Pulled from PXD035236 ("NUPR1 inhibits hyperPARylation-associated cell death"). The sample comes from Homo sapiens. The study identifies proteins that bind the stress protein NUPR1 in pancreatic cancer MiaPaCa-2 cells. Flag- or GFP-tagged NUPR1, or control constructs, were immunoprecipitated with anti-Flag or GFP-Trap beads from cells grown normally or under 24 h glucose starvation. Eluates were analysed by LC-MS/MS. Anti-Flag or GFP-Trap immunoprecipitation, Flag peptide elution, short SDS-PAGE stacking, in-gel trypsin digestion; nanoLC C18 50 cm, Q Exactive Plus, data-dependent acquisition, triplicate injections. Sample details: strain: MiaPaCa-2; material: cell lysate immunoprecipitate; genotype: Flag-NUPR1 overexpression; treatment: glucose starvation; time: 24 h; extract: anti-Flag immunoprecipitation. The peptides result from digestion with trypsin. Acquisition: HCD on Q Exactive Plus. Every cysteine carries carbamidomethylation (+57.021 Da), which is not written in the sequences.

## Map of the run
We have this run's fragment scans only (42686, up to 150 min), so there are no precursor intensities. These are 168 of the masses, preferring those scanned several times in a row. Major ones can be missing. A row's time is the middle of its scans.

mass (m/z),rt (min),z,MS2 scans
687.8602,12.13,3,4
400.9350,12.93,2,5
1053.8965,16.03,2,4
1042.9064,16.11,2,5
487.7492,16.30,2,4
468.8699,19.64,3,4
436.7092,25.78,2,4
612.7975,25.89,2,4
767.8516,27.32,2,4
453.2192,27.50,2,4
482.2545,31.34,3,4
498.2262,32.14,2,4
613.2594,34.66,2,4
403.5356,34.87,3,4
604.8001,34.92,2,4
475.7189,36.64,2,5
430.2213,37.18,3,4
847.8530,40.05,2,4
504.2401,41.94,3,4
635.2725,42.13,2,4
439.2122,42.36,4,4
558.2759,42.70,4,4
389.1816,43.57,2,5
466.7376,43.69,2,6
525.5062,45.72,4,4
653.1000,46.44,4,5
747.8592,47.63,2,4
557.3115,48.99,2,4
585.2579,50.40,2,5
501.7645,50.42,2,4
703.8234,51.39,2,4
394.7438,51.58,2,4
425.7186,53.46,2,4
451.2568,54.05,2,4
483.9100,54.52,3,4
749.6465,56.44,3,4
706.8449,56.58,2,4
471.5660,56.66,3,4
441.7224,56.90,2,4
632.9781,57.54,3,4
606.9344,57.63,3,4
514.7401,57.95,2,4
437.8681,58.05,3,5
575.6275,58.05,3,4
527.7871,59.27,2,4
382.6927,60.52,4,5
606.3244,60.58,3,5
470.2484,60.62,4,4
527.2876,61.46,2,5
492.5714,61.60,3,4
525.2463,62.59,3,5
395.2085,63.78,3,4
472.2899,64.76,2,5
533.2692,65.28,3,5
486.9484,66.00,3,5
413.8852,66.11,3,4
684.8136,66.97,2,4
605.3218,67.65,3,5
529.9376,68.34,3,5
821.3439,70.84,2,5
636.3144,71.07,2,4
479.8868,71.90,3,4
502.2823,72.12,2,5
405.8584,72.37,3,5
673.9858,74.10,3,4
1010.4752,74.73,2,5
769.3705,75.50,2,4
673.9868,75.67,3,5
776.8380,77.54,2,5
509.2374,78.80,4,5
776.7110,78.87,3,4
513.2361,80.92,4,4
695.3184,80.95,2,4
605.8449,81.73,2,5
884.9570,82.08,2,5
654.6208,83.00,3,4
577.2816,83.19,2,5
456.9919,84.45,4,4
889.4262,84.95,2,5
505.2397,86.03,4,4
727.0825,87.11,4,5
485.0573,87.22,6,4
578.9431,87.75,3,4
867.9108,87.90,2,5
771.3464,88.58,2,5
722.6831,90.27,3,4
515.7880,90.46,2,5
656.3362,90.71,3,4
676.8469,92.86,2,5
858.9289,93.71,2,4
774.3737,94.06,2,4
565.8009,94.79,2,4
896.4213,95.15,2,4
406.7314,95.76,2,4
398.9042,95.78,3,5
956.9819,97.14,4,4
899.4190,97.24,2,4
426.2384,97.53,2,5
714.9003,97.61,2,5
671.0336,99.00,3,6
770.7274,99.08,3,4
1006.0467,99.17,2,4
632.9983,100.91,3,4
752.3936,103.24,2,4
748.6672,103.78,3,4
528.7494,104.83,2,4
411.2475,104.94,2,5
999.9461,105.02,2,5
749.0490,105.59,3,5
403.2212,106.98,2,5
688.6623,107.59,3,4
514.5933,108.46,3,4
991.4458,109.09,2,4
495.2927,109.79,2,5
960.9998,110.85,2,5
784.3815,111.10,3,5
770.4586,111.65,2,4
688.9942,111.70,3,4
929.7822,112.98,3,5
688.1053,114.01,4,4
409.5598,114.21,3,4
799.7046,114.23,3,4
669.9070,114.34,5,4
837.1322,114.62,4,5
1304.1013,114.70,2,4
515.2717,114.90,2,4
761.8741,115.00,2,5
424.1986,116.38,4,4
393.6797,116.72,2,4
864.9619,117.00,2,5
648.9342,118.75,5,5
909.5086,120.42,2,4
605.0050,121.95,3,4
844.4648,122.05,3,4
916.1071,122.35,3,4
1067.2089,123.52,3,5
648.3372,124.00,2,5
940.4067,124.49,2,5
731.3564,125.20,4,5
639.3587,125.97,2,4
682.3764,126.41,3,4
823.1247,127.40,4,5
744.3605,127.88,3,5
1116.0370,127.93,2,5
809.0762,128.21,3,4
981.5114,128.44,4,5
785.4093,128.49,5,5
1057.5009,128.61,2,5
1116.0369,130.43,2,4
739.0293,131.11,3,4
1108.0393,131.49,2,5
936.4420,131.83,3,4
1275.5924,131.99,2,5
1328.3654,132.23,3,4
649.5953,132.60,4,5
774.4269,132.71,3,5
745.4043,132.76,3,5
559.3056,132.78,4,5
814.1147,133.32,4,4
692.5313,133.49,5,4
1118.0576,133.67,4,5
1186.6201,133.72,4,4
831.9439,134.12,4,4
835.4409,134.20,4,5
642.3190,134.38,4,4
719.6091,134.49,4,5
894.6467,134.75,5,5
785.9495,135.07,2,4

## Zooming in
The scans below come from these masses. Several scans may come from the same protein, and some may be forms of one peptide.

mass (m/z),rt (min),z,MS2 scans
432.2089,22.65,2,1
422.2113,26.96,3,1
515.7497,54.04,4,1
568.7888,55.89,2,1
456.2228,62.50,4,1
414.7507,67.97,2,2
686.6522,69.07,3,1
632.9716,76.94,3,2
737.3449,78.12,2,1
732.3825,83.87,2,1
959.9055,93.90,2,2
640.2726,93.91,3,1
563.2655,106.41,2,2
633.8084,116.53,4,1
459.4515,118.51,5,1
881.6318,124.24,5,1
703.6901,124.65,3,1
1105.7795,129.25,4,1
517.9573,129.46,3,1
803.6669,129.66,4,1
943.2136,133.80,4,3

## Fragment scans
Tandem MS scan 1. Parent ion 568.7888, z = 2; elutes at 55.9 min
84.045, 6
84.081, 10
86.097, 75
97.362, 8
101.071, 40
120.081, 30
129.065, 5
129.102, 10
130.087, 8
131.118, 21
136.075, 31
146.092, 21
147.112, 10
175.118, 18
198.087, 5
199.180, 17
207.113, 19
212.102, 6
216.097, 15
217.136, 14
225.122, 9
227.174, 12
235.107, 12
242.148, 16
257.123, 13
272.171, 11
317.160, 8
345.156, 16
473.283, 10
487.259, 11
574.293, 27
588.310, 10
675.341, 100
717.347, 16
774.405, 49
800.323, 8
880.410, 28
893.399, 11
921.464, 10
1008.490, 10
Shortlist:
1. GASFVTSTNPR, very high, 99%
Fragment assignments:
675.341	y6
774.405	y7
101.071	a2
120.081	Imm-F
574.293	y5
207.113	internal SF-CO
175.118	y1
345.156	b4-H2O
216.097	b3
235.107	internal SF
487.259	y4
272.171	y2
212.102	internal NP
129.065	b2
198.087	b3-H2O

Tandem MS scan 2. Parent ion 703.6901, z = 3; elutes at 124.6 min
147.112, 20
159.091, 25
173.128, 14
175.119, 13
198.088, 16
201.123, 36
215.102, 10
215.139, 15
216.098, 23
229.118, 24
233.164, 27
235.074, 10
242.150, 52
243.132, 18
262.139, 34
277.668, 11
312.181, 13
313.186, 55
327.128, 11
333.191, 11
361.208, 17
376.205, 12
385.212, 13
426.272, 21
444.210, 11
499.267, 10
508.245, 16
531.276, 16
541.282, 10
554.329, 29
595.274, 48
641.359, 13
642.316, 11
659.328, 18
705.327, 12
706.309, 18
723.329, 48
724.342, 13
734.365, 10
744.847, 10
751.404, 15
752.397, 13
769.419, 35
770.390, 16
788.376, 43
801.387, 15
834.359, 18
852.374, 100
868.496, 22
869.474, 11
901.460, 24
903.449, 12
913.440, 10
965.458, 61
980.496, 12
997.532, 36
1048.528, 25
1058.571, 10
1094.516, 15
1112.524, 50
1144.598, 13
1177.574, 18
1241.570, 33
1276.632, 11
Shortlist:
1. LQALQSQVEFLEQSM[+15.9949]VDK, very high, 99%
Fragment assignments:
852.374	y7
965.458	y8
313.186	b3
242.150	b2
1112.524	y9
595.274	y5
723.329	y6
788.376	y7-CH4SO
997.532	b9
201.123	internal VE-CO
769.419	b7
262.139	y2
1241.570	y10
554.329	b5
1048.528	y9-CH4SO
229.118	internal VE
901.460	y8-CH4SO
216.098	internal QS
426.272	b4
147.112	y1
243.132	internal LE
1177.574	y10-CH4SO
706.309	y6-NH3
834.359	y7-H2O
361.208	y3
508.245	y4
531.276	y5-CH4SO
198.088	internal QS-H2O
1094.516	y9-H2O
751.404	b7-H2O
215.139	internal LE-CO
752.397	b7-NH3
641.359	b6
1144.598	b10
980.496	b9-NH3
705.327	y6-H2O
444.210	internal SQVE
1276.632	y11-CH4SO
215.102	internal VD
235.074	internal SM[+15.9949]

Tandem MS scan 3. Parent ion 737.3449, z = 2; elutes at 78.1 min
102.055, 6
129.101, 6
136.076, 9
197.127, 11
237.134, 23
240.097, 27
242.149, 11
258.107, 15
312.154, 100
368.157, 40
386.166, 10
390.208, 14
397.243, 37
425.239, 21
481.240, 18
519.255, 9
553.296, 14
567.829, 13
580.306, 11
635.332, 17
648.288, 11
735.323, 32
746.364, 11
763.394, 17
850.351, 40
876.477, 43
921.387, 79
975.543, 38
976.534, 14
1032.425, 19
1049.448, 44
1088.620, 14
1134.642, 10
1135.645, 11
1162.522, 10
Shortlist:
1. [+26.0157]-LGDLQADSEESQR, high, 90%
Fragment assignments:
312.154	b3
921.387	y8
1049.448	y9
850.351	y7
397.243	a4
735.323	y6
425.239	b4
1032.425	y9-NH3
553.296	b5
390.208	y3
197.127	b2
648.288	y5
242.149	internal LQ
1162.522	y10
519.255	y4
102.055	Imm-E

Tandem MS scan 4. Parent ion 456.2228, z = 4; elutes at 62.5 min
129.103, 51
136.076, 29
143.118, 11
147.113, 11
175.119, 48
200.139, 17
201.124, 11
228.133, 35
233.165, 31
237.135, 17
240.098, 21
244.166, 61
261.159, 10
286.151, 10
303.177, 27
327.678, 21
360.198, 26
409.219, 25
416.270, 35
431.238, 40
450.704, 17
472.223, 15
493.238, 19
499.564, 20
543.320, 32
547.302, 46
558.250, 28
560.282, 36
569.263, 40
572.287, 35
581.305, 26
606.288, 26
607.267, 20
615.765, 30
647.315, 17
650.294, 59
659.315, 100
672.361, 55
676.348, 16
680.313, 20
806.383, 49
Shortlist:
1. VQVHKN[+0.9840]GDHFSYFSR, high, 90%
Fragment assignments:
659.315	y5
806.383	y6
175.119	y1
572.287	y4
228.133	b2
615.765	y10++
136.076	Imm-Y
558.250	y9++
409.219	y3
200.139	a2
472.223	y7++

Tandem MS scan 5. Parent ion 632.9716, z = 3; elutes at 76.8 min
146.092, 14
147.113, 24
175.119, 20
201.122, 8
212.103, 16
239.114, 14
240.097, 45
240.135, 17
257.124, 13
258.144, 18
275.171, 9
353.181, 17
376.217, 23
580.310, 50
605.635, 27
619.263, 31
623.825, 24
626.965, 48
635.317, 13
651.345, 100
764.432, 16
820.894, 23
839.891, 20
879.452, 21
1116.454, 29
Shortlist:
1. QQLEEKDM[+15.9949]DIAGFTQK, very high, 99%
Fragment assignments:
651.345	y6
580.310	y5
626.965	parent-H2O+++
240.097	b2-NH3
1116.454	b9-NH3
147.113	y1
376.217	y3
820.894	y14++
879.452	y8
258.144	y2-NH3
353.181	b3-NH3
764.432	y7
239.114	b2-H2O
635.317	y11++
257.124	b2
275.171	y2

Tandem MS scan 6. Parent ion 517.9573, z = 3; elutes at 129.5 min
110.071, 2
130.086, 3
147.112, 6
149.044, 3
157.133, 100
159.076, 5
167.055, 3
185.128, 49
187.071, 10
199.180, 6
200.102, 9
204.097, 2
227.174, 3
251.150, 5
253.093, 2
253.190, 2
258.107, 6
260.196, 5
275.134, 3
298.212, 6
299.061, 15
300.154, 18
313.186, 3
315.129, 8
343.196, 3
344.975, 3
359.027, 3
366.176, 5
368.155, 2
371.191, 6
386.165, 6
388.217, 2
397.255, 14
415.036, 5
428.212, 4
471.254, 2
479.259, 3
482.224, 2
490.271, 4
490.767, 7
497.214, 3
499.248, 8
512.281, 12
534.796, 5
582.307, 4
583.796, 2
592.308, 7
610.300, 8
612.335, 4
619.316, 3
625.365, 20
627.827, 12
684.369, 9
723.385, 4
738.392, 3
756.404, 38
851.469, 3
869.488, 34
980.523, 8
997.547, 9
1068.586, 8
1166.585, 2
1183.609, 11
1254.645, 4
Shortlist:
1. ALLADAQLMLDHLK, very high, 99%
Fragment assignments:
157.133	a2
185.128	b2
756.404	y6
869.488	y7
625.365	y5
300.154	internal LAD
397.255	y3
512.281	y4
627.827	y11++
1183.609	y10
187.071	internal AD
684.369	y12++
997.547	y8
200.102	internal AQ
315.129	internal DAQ
980.523	y8-NH3
1068.586	y9
592.308	y10++
490.767	y8-NH3++
298.212	b3
147.112	y1
371.191	internal LADA
258.107	internal ADA
386.165	internal ADAQ
199.180	internal LL-CO
366.176	internal LDH
534.796	y9++
260.196	y2
159.076	internal AD-CO
251.150	internal HL
428.212	internal DAQL
1254.645	y11
490.271	y8-H2O++
130.086	y1-NH3
313.186	y5++
738.392	y6-H2O
227.174	internal LL
479.259	internal LDHL
619.316	y11-NH3++
497.214	internal MLDH
583.796	y10-NH3++
1166.585	y10-NH3
110.071	Imm-H
253.093	internal DH

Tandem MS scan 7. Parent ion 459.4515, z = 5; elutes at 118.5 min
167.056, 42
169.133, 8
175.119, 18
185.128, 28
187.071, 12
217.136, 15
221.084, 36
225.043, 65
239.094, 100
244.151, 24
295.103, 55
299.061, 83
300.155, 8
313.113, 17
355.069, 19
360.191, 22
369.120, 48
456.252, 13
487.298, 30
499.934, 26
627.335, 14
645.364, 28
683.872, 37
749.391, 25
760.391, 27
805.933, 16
Shortlist:
1. ALLADAQLMLDHLKN[+0.9840]SAPSKR, high, 90%
Fragment assignments:
683.872	y12++
487.298	y4
185.128	b2
645.364	y6
760.391	y7
499.934	y13+++
749.391	y13++
244.151	y4++
175.119	y1
805.933	y14++
627.335	y11++
456.252	y12+++
300.155	internal LAD

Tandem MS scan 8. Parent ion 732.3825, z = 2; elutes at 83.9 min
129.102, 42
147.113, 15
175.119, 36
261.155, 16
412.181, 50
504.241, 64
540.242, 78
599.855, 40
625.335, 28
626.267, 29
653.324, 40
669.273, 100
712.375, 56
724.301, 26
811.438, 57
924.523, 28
Shortlist:
1. [-17.0265]-QTAQQIVSHVQNK, very high, 99%
Fragment assignments:
540.242	b5
811.438	y7
712.375	y6
412.181	b4
129.102	y1-H2O
653.324	b6
625.335	y5
924.523	y8
261.155	y2
147.113	y1

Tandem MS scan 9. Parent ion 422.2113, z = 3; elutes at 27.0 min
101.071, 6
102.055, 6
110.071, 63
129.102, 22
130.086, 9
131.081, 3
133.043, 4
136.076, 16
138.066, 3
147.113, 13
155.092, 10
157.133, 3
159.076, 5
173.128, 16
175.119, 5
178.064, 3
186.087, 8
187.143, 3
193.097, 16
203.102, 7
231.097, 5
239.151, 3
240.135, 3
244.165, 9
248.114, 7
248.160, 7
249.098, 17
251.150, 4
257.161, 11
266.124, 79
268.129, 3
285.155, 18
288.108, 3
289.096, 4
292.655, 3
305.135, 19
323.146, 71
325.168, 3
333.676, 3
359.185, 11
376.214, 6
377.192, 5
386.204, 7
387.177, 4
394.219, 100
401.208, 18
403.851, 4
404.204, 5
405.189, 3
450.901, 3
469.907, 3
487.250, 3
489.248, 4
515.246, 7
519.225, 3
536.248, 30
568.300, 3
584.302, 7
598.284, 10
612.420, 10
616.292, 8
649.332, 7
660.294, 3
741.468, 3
Shortlist:
1. KAADETLCQTK, high, 90%
Fragment assignments:
536.248	y4
129.102	y1-H2O
147.113	y1
598.284	b6-H2O
130.086	y1-NH3
616.292	b6
649.332	y5
515.246	b5
386.204	b4
248.160	y2
376.214	y3
101.071	Imm-Q
102.055	Imm-E
133.043	Imm-C(cam)
487.250	a5
519.225	y4-NH3
325.168	y5++

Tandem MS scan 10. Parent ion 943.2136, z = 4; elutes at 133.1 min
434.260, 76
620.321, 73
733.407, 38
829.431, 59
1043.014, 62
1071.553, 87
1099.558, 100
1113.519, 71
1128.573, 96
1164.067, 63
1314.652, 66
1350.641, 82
Shortlist:
1. KIEDLTELEGWEELEDNEKEQITQHIADLSSK, high, 90%
Fragment assignments:
1128.573	b10
1071.553	b9
434.260	y4
620.321	y6
1314.652	b11
1164.067	y20++
1043.014	y18++
829.431	b7
733.407	y7

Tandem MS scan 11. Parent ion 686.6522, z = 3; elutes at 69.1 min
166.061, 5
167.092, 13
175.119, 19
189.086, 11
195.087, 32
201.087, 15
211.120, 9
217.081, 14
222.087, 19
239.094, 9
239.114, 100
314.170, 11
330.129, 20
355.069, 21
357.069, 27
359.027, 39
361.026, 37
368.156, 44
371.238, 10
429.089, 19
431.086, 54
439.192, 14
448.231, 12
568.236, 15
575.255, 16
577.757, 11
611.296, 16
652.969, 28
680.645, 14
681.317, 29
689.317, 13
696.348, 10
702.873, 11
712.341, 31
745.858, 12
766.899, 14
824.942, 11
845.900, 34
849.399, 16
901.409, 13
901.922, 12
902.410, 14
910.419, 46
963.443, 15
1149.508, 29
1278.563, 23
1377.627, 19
Shortlist:
1. THEAEIVEGENHTYCIR, very high, 99%
Fragment assignments:
239.114	b2
910.419	y15++
368.156	b3
845.900	y14++
712.341	y5
1149.508	y9
681.317	b6
652.969	y16+++
1278.563	y10
330.129	internal EAE
175.119	y1
1377.627	y11
575.255	y9++
849.399	y6
611.296	y4
568.236	b5
201.087	internal EA
963.443	y7
439.192	b4
680.645	parent-H2O+++
901.409	y15-H2O++
689.317	y11++
745.858	y12++
448.231	y3
901.922	y15-NH3++
314.170	internal AEI
211.120	a2

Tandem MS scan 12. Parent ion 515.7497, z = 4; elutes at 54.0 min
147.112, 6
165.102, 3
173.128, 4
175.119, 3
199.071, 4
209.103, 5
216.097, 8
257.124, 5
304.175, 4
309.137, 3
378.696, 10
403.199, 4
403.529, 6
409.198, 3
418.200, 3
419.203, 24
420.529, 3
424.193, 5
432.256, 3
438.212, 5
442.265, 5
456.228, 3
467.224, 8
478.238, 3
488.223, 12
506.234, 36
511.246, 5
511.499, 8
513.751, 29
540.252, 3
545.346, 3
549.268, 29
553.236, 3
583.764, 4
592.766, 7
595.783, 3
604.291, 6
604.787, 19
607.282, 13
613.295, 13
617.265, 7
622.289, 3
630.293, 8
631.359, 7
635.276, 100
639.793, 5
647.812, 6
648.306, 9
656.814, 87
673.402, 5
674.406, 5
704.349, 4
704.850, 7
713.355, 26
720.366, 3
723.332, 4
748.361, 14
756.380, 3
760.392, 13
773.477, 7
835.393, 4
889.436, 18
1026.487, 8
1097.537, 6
Shortlist:
1. RFDSELSQAHEEAQREK, very high, 99%
Fragment assignments:
635.276	b5
656.814	y11++
506.234	b4
549.268	y9++
513.751	y8++
713.355	y12++
419.203	b3
604.787	y10-NH3++
889.436	y7
748.361	b6
613.295	y10++
760.392	y6
607.282	a5
488.223	b4-H2O
648.306	y11-NH3++
216.097	internal SQ
1026.487	y8
511.499	parent-H2O++++ M+1
617.265	b5-H2O
647.812	y11-H2O++
147.112	y1
604.291	y10-H2O++
1097.537	y9
438.212	y11+++
511.246	parent-H2O++++
209.103	internal AH
424.193	internal SQAH
704.349	y12-H2O++
304.175	b2
835.393	b7
432.256	y3
720.366	a6
309.137	b5-H2O++
478.238	a4
409.198	y10+++
418.200	b7++

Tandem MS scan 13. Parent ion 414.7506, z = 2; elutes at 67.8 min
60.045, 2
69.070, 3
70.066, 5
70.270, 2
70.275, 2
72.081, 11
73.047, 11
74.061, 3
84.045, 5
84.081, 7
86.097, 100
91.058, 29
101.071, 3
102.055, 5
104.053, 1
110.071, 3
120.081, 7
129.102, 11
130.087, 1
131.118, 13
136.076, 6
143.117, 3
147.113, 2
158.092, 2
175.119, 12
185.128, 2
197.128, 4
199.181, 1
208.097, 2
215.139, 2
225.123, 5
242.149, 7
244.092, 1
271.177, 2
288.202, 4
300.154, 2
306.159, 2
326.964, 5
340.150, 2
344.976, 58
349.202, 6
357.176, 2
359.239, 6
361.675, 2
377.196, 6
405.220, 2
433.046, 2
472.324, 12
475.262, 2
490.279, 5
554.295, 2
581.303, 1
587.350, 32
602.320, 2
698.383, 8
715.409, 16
Shortlist:
1. IQDLAIR, very high, 99%
Fragment assignments:
86.097	Imm-L/I
587.350	y5
715.409	y6
175.119	y1
472.324	y4
698.383	y6-NH3
242.149	b2
359.239	y3
349.202	y6-H2O++
225.123	b2-NH3
84.045	Imm-Q-NH3
288.202	y2
101.071	Imm-Q
300.154	internal DLA
185.128	internal LA
357.176	b3
340.150	b3-NH3
158.092	y1-NH3
271.177	y2-NH3
244.092	internal QD

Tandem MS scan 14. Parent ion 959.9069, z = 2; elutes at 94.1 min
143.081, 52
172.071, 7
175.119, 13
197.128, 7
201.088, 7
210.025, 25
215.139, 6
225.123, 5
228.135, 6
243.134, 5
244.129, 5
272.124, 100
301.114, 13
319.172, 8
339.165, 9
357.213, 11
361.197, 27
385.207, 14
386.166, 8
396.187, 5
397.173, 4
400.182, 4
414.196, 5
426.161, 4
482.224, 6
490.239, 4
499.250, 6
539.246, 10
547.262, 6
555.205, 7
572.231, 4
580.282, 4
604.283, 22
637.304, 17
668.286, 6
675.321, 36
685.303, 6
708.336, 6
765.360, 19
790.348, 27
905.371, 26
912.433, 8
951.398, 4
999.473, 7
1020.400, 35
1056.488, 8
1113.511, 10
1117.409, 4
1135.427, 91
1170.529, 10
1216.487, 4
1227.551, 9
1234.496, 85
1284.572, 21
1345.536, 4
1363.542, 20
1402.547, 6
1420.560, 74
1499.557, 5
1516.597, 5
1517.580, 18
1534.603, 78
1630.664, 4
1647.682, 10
Shortlist:
1. AAEINGEVDDDDAGGEWR, very high, 99%
Fragment assignments:
272.124	b3
1135.427	y10
1234.496	y11
1534.603	y14
1420.560	y13
143.081	b2
675.321	y6
1020.400	y9
790.348	y7
361.197	y2
905.371	y8
604.283	y5
1363.542	y12
1517.580	y14-NH3
385.207	b4
301.114	internal NGE
175.119	y1
357.213	a4
1647.682	y15
539.246	b6-NH3
172.071	internal NG
201.088	internal AE
215.139	internal EI-CO
547.262	y4
668.286	b7-NH3
482.224	b5-NH3
499.250	b5
228.135	internal IN
1402.547	y13-H2O
414.196	internal EING
1516.597	y14-H2O
244.129	a3
225.123	internal EI-H2O
243.134	internal EI
1630.664	y15-NH3
951.398	parent-NH3++
1345.536	y12-H2O
400.182	internal NGEV
1216.487	y11-H2O
1117.409	y10-H2O
490.239	y3

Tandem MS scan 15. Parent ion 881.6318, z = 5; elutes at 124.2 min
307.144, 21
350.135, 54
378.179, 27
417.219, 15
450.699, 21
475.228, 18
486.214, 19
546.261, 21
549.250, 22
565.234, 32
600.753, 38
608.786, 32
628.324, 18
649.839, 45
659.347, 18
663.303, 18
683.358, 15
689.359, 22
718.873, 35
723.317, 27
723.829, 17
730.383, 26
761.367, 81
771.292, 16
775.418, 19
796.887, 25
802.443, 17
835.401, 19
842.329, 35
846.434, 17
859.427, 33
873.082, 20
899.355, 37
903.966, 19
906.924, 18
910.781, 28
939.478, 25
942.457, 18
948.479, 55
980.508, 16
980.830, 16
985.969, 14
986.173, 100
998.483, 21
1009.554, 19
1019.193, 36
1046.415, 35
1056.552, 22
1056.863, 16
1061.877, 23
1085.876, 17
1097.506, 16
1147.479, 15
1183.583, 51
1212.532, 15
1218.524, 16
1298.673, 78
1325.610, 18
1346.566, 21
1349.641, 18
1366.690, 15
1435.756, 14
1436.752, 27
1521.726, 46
Shortlist:
1. NDPPM[+15.9949]EAAGFTAQVIILNHPGQISAGYAPVLDCHTAHIACK with an M+3 precursor, high, 90%
Fragment assignments:
986.173	y27+++
761.367	y13++
948.479	y26+++
1183.583	y22++
1521.726	y13
899.355	b9
1019.193	y28+++
842.329	b8
1046.415	b10
910.781	y25+++
378.179	y3
796.887	y14++
1061.877	y29+++
549.250	y9++
307.144	y2
1346.566	b13
873.082	y24+++
1325.610	y11
628.324	y5
663.303	y11++
906.924	y16++
942.457	y17++
1218.524	b12
771.292	b7
1097.506	y9
1212.532	y10
1147.479	b11
985.969	y18++

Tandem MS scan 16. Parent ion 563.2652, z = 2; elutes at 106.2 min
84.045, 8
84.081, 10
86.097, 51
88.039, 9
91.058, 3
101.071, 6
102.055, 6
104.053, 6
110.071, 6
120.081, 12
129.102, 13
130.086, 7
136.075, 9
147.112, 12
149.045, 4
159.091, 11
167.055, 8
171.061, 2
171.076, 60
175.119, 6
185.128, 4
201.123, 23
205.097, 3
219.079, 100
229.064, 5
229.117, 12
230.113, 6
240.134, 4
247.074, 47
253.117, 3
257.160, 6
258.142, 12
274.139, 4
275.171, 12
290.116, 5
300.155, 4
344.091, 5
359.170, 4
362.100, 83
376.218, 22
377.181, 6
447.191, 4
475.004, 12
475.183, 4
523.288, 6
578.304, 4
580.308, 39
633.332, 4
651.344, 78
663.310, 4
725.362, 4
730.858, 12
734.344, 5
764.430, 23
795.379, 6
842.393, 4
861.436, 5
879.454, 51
Relative to scan 5, the neutral mass is about 771.38 Da lighter. Shared peaks include that scan's y1, y2, y3, y5, y6, y7 and y8.
Shortlist:
1. DMDIAGFTQK, very high, 99%
Fragment assignments:
219.079	a2
362.100	b3
651.344	y6
86.097	Imm-L/I
879.454	y8
247.074	b2
580.308	y5
764.430	y7
201.123	internal DI-CO
376.218	y3
129.102	y1-H2O
147.112	y1
229.117	internal DI
120.081	Imm-F
275.171	y2
258.142	y2-NH3
84.081	Imm-K-NH3
88.039	a1
84.045	Imm-Q-NH3
130.086	y1-NH3
257.160	y2-H2O
377.181	internal FTQ
523.288	y4
104.053	Imm-M
230.113	internal TQ
101.071	Imm-Q
344.091	b3-H2O
229.064	b2-H2O
359.170	internal FTQ-H2O
633.332	y6-H2O
300.155	internal DIA
475.183	b4
447.191	a4
185.128	internal IA
205.097	internal GF

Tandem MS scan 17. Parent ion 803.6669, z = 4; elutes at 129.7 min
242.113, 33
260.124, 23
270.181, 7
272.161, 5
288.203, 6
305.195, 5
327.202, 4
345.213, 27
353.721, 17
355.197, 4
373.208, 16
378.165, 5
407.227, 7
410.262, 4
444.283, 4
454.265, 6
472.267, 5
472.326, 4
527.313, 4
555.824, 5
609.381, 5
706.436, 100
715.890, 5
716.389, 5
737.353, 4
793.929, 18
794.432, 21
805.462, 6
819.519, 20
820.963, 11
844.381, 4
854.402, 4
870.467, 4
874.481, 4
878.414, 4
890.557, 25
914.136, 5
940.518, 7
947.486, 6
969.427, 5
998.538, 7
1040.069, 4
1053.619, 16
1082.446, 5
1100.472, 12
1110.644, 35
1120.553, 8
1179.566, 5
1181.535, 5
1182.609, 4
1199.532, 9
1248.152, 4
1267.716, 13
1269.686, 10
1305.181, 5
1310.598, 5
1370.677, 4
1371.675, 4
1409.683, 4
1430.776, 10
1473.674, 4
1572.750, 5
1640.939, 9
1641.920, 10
Shortlist:
1. TTGIVM[+15.9949]DSGDGVTHIVPIYEGYALPHAILR, moderate, 70%
2. TTGIVMDSGDGVTH[+15.9949]IVPIYEGYALPHAILR, very low, 10%
3. TTGIVMDSGDGVTHIVP[+15.9949]IYEGYALPHAILR, very low, 5%
Fragment assignments under the best match:
706.436	y6
1110.644	y10
242.113	b3-H2O
345.213	a4
890.557	y8
260.124	b3
819.519	y7
353.721	y6++
373.208	b4
1053.619	y9
270.181	internal GIV
288.203	y2
454.265	b5-H2O
914.136	y25+++
305.195	y5++
555.824	y10++
272.161	internal TGI
609.381	y5
472.326	y4
410.262	y7++
527.313	y9++
355.197	b4-H2O
1370.677	b26++

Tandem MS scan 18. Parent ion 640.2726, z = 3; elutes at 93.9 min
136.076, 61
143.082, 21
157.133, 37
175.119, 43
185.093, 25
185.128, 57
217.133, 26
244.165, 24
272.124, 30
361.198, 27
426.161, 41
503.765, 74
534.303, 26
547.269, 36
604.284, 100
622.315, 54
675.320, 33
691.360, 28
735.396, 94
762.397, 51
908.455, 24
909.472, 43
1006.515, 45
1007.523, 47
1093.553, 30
The same neutral mass as scan 14, at another charge and at about the same time. Shared peaks include scan 14's b2, b3, y1, y2, y5 and y6.
Shortlist:
1. AAEINGEVDDDDAGGEWR, high, 90%
Fragment assignments:
604.284	y5
175.119	y1
675.320	y6
272.124	b3
361.198	y2
143.082	b2

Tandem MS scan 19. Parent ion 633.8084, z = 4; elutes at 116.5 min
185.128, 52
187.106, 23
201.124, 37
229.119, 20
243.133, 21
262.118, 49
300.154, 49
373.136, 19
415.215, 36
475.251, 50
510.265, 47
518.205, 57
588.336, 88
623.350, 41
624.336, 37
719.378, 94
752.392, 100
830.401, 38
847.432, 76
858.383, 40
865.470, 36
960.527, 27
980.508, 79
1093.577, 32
Shortlist:
1. VKDQEEELDEQAGTIQMLEQAK, high, 90%
Fragment assignments:
719.378	y6
588.336	y5
847.432	y7
475.251	y4
858.383	b7
830.401	y7-NH3
201.124	y2-NH3
415.215	y7-H2O++
960.527	y8
243.133	internal EL
229.119	internal LD
373.136	internal DQE

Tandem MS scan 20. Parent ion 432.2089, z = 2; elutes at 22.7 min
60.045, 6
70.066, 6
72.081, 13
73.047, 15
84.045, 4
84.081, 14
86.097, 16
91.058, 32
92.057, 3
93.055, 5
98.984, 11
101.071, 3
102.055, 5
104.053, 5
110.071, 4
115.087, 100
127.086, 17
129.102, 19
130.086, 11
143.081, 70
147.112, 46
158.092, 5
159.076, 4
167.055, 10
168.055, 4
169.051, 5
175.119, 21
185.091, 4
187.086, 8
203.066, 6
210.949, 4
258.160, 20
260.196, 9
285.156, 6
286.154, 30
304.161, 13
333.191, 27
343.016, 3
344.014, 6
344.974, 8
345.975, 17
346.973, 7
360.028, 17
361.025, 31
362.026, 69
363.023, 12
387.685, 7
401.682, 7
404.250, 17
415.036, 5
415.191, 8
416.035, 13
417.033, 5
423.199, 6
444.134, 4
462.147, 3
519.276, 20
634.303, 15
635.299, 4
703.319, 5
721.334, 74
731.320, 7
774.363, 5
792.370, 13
Shortlist:
1. AASDDGSLK, very high, 99%
Fragment assignments:
115.087	a2
721.334	y7
143.081	b2
147.112	y1
519.276	y5
129.102	y1-H2O
404.250	y4
86.097	Imm-L/I
634.303	y6
84.081	Imm-K-NH3
792.370	y8
130.086	y1-NH3
260.196	y2
387.685	y8-H2O++
423.199	parent-H2O++
203.066	internal SD
60.045	Imm-S
703.319	y7-H2O
774.363	y8-H2O
159.076	internal AS

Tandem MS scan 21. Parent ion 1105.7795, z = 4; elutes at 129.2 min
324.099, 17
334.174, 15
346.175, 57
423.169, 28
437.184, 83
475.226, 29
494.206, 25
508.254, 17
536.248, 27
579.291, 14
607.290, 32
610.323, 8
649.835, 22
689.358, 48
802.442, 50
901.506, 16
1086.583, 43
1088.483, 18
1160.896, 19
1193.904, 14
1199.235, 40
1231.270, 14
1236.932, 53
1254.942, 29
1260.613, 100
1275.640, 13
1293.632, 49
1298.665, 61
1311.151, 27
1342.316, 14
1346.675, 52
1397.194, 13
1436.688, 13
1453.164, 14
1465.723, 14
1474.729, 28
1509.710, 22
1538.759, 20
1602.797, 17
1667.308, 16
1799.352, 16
Shortlist:
1. LCYVALDFEQ[+0.9840]EM[+15.9949]VRAAASSSPERSYELPDGQVITIGNER with an M+2 precursor, very low, 35%
2. LCYVALDFEQEM[+15.9949]VRAAASSSPERSYELPDGQVITIGNER with an M+3 precursor, very low, 25%
Fragment assignments under the best match:
437.184	b3
1298.665	y12
802.442	y7
689.358	y6
1086.583	y10
607.290	b5
475.226	y4
423.169	internal CYV
536.248	b4
494.206	internal CYVA
649.835	y12++
508.254	a4
901.506	y8
334.174	internal YVA
579.291	a5

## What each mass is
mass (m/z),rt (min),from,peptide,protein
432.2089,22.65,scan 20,AASDDGSLK,MYO18A
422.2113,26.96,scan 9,KAADETLCQTK,LIG3
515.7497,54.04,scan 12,RFDSELSQAHEEAQREK,MYO18A
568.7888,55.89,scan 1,GASFVTSTNPR,LIG3
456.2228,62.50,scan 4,VQVHKN[+0.9840]GDHFSYFSR,LIG3
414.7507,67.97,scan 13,IQDLAIR,MYO18A
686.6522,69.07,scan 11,THEAEIVEGENHTYCIR,FLNA
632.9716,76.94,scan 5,QQLEEKDM[+15.9949]DIAGFTQK,MYO18A
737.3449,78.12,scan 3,[+26.0157]-LGDLQADSEESQR,MYO18A
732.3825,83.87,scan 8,[-17.0265]-QTAQQIVSHVQNK,FAM120A
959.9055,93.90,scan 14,AAEINGEVDDDDAGGEWR,MYO18A
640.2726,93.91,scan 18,AAEINGEVDDDDAGGEWR,MYO18A
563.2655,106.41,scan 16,DMDIAGFTQK,MYO18A
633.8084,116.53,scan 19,VKDQEEELDEQAGTIQMLEQAK,MYO18A
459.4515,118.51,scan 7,ALLADAQLMLDHLKN[+0.9840]SAPSKR,MYO18A
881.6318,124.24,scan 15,NDPPM[+15.9949]EAAGFTAQVIILNHPGQISAGYAPVLDCHTAHIACK with an M+3 precursor,-
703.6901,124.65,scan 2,LQALQSQVEFLEQSM[+15.9949]VDK,MYO18A
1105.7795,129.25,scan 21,LCYVALDFEQ[+0.9840]EM[+15.9949]VRAAASSSPERSYELPDGQVITIGNER with an M+2 precursor (only a guess),"ACTBL2, if the peptide is right"
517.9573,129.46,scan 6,ALLADAQLMLDHLK,MYO18A
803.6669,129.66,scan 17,TTGIVM[+15.9949]DSGDGVTHIVPIYEGYALPHAILR (site uncertain),ACTBL2
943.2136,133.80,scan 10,KIEDLTELEGWEELEDNEKEQITQHIADLSSK,LIG3

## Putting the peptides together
- Scans 1, 4, 9 and 10: 4 peptides of DNA ligase 3 (LIG3, P49916). These scans cover residues 156-187, 214-224, 514-528 and 922-932 of its 1009 residues.
- Scans 2, 3, 5, 6, 7, 12, 13, 14, 16, 18, 19 and 20: 11 peptides of Unconventional myosin-XVIIIa (MYO18A, Q92614). These scans cover residues 1213-1219, 1355-1372, 1411-1423, 1462-1478, 1500-1515, 1551-1572, 1663-1683, 1797-1814 and 1996-2004 of its 2054 residues.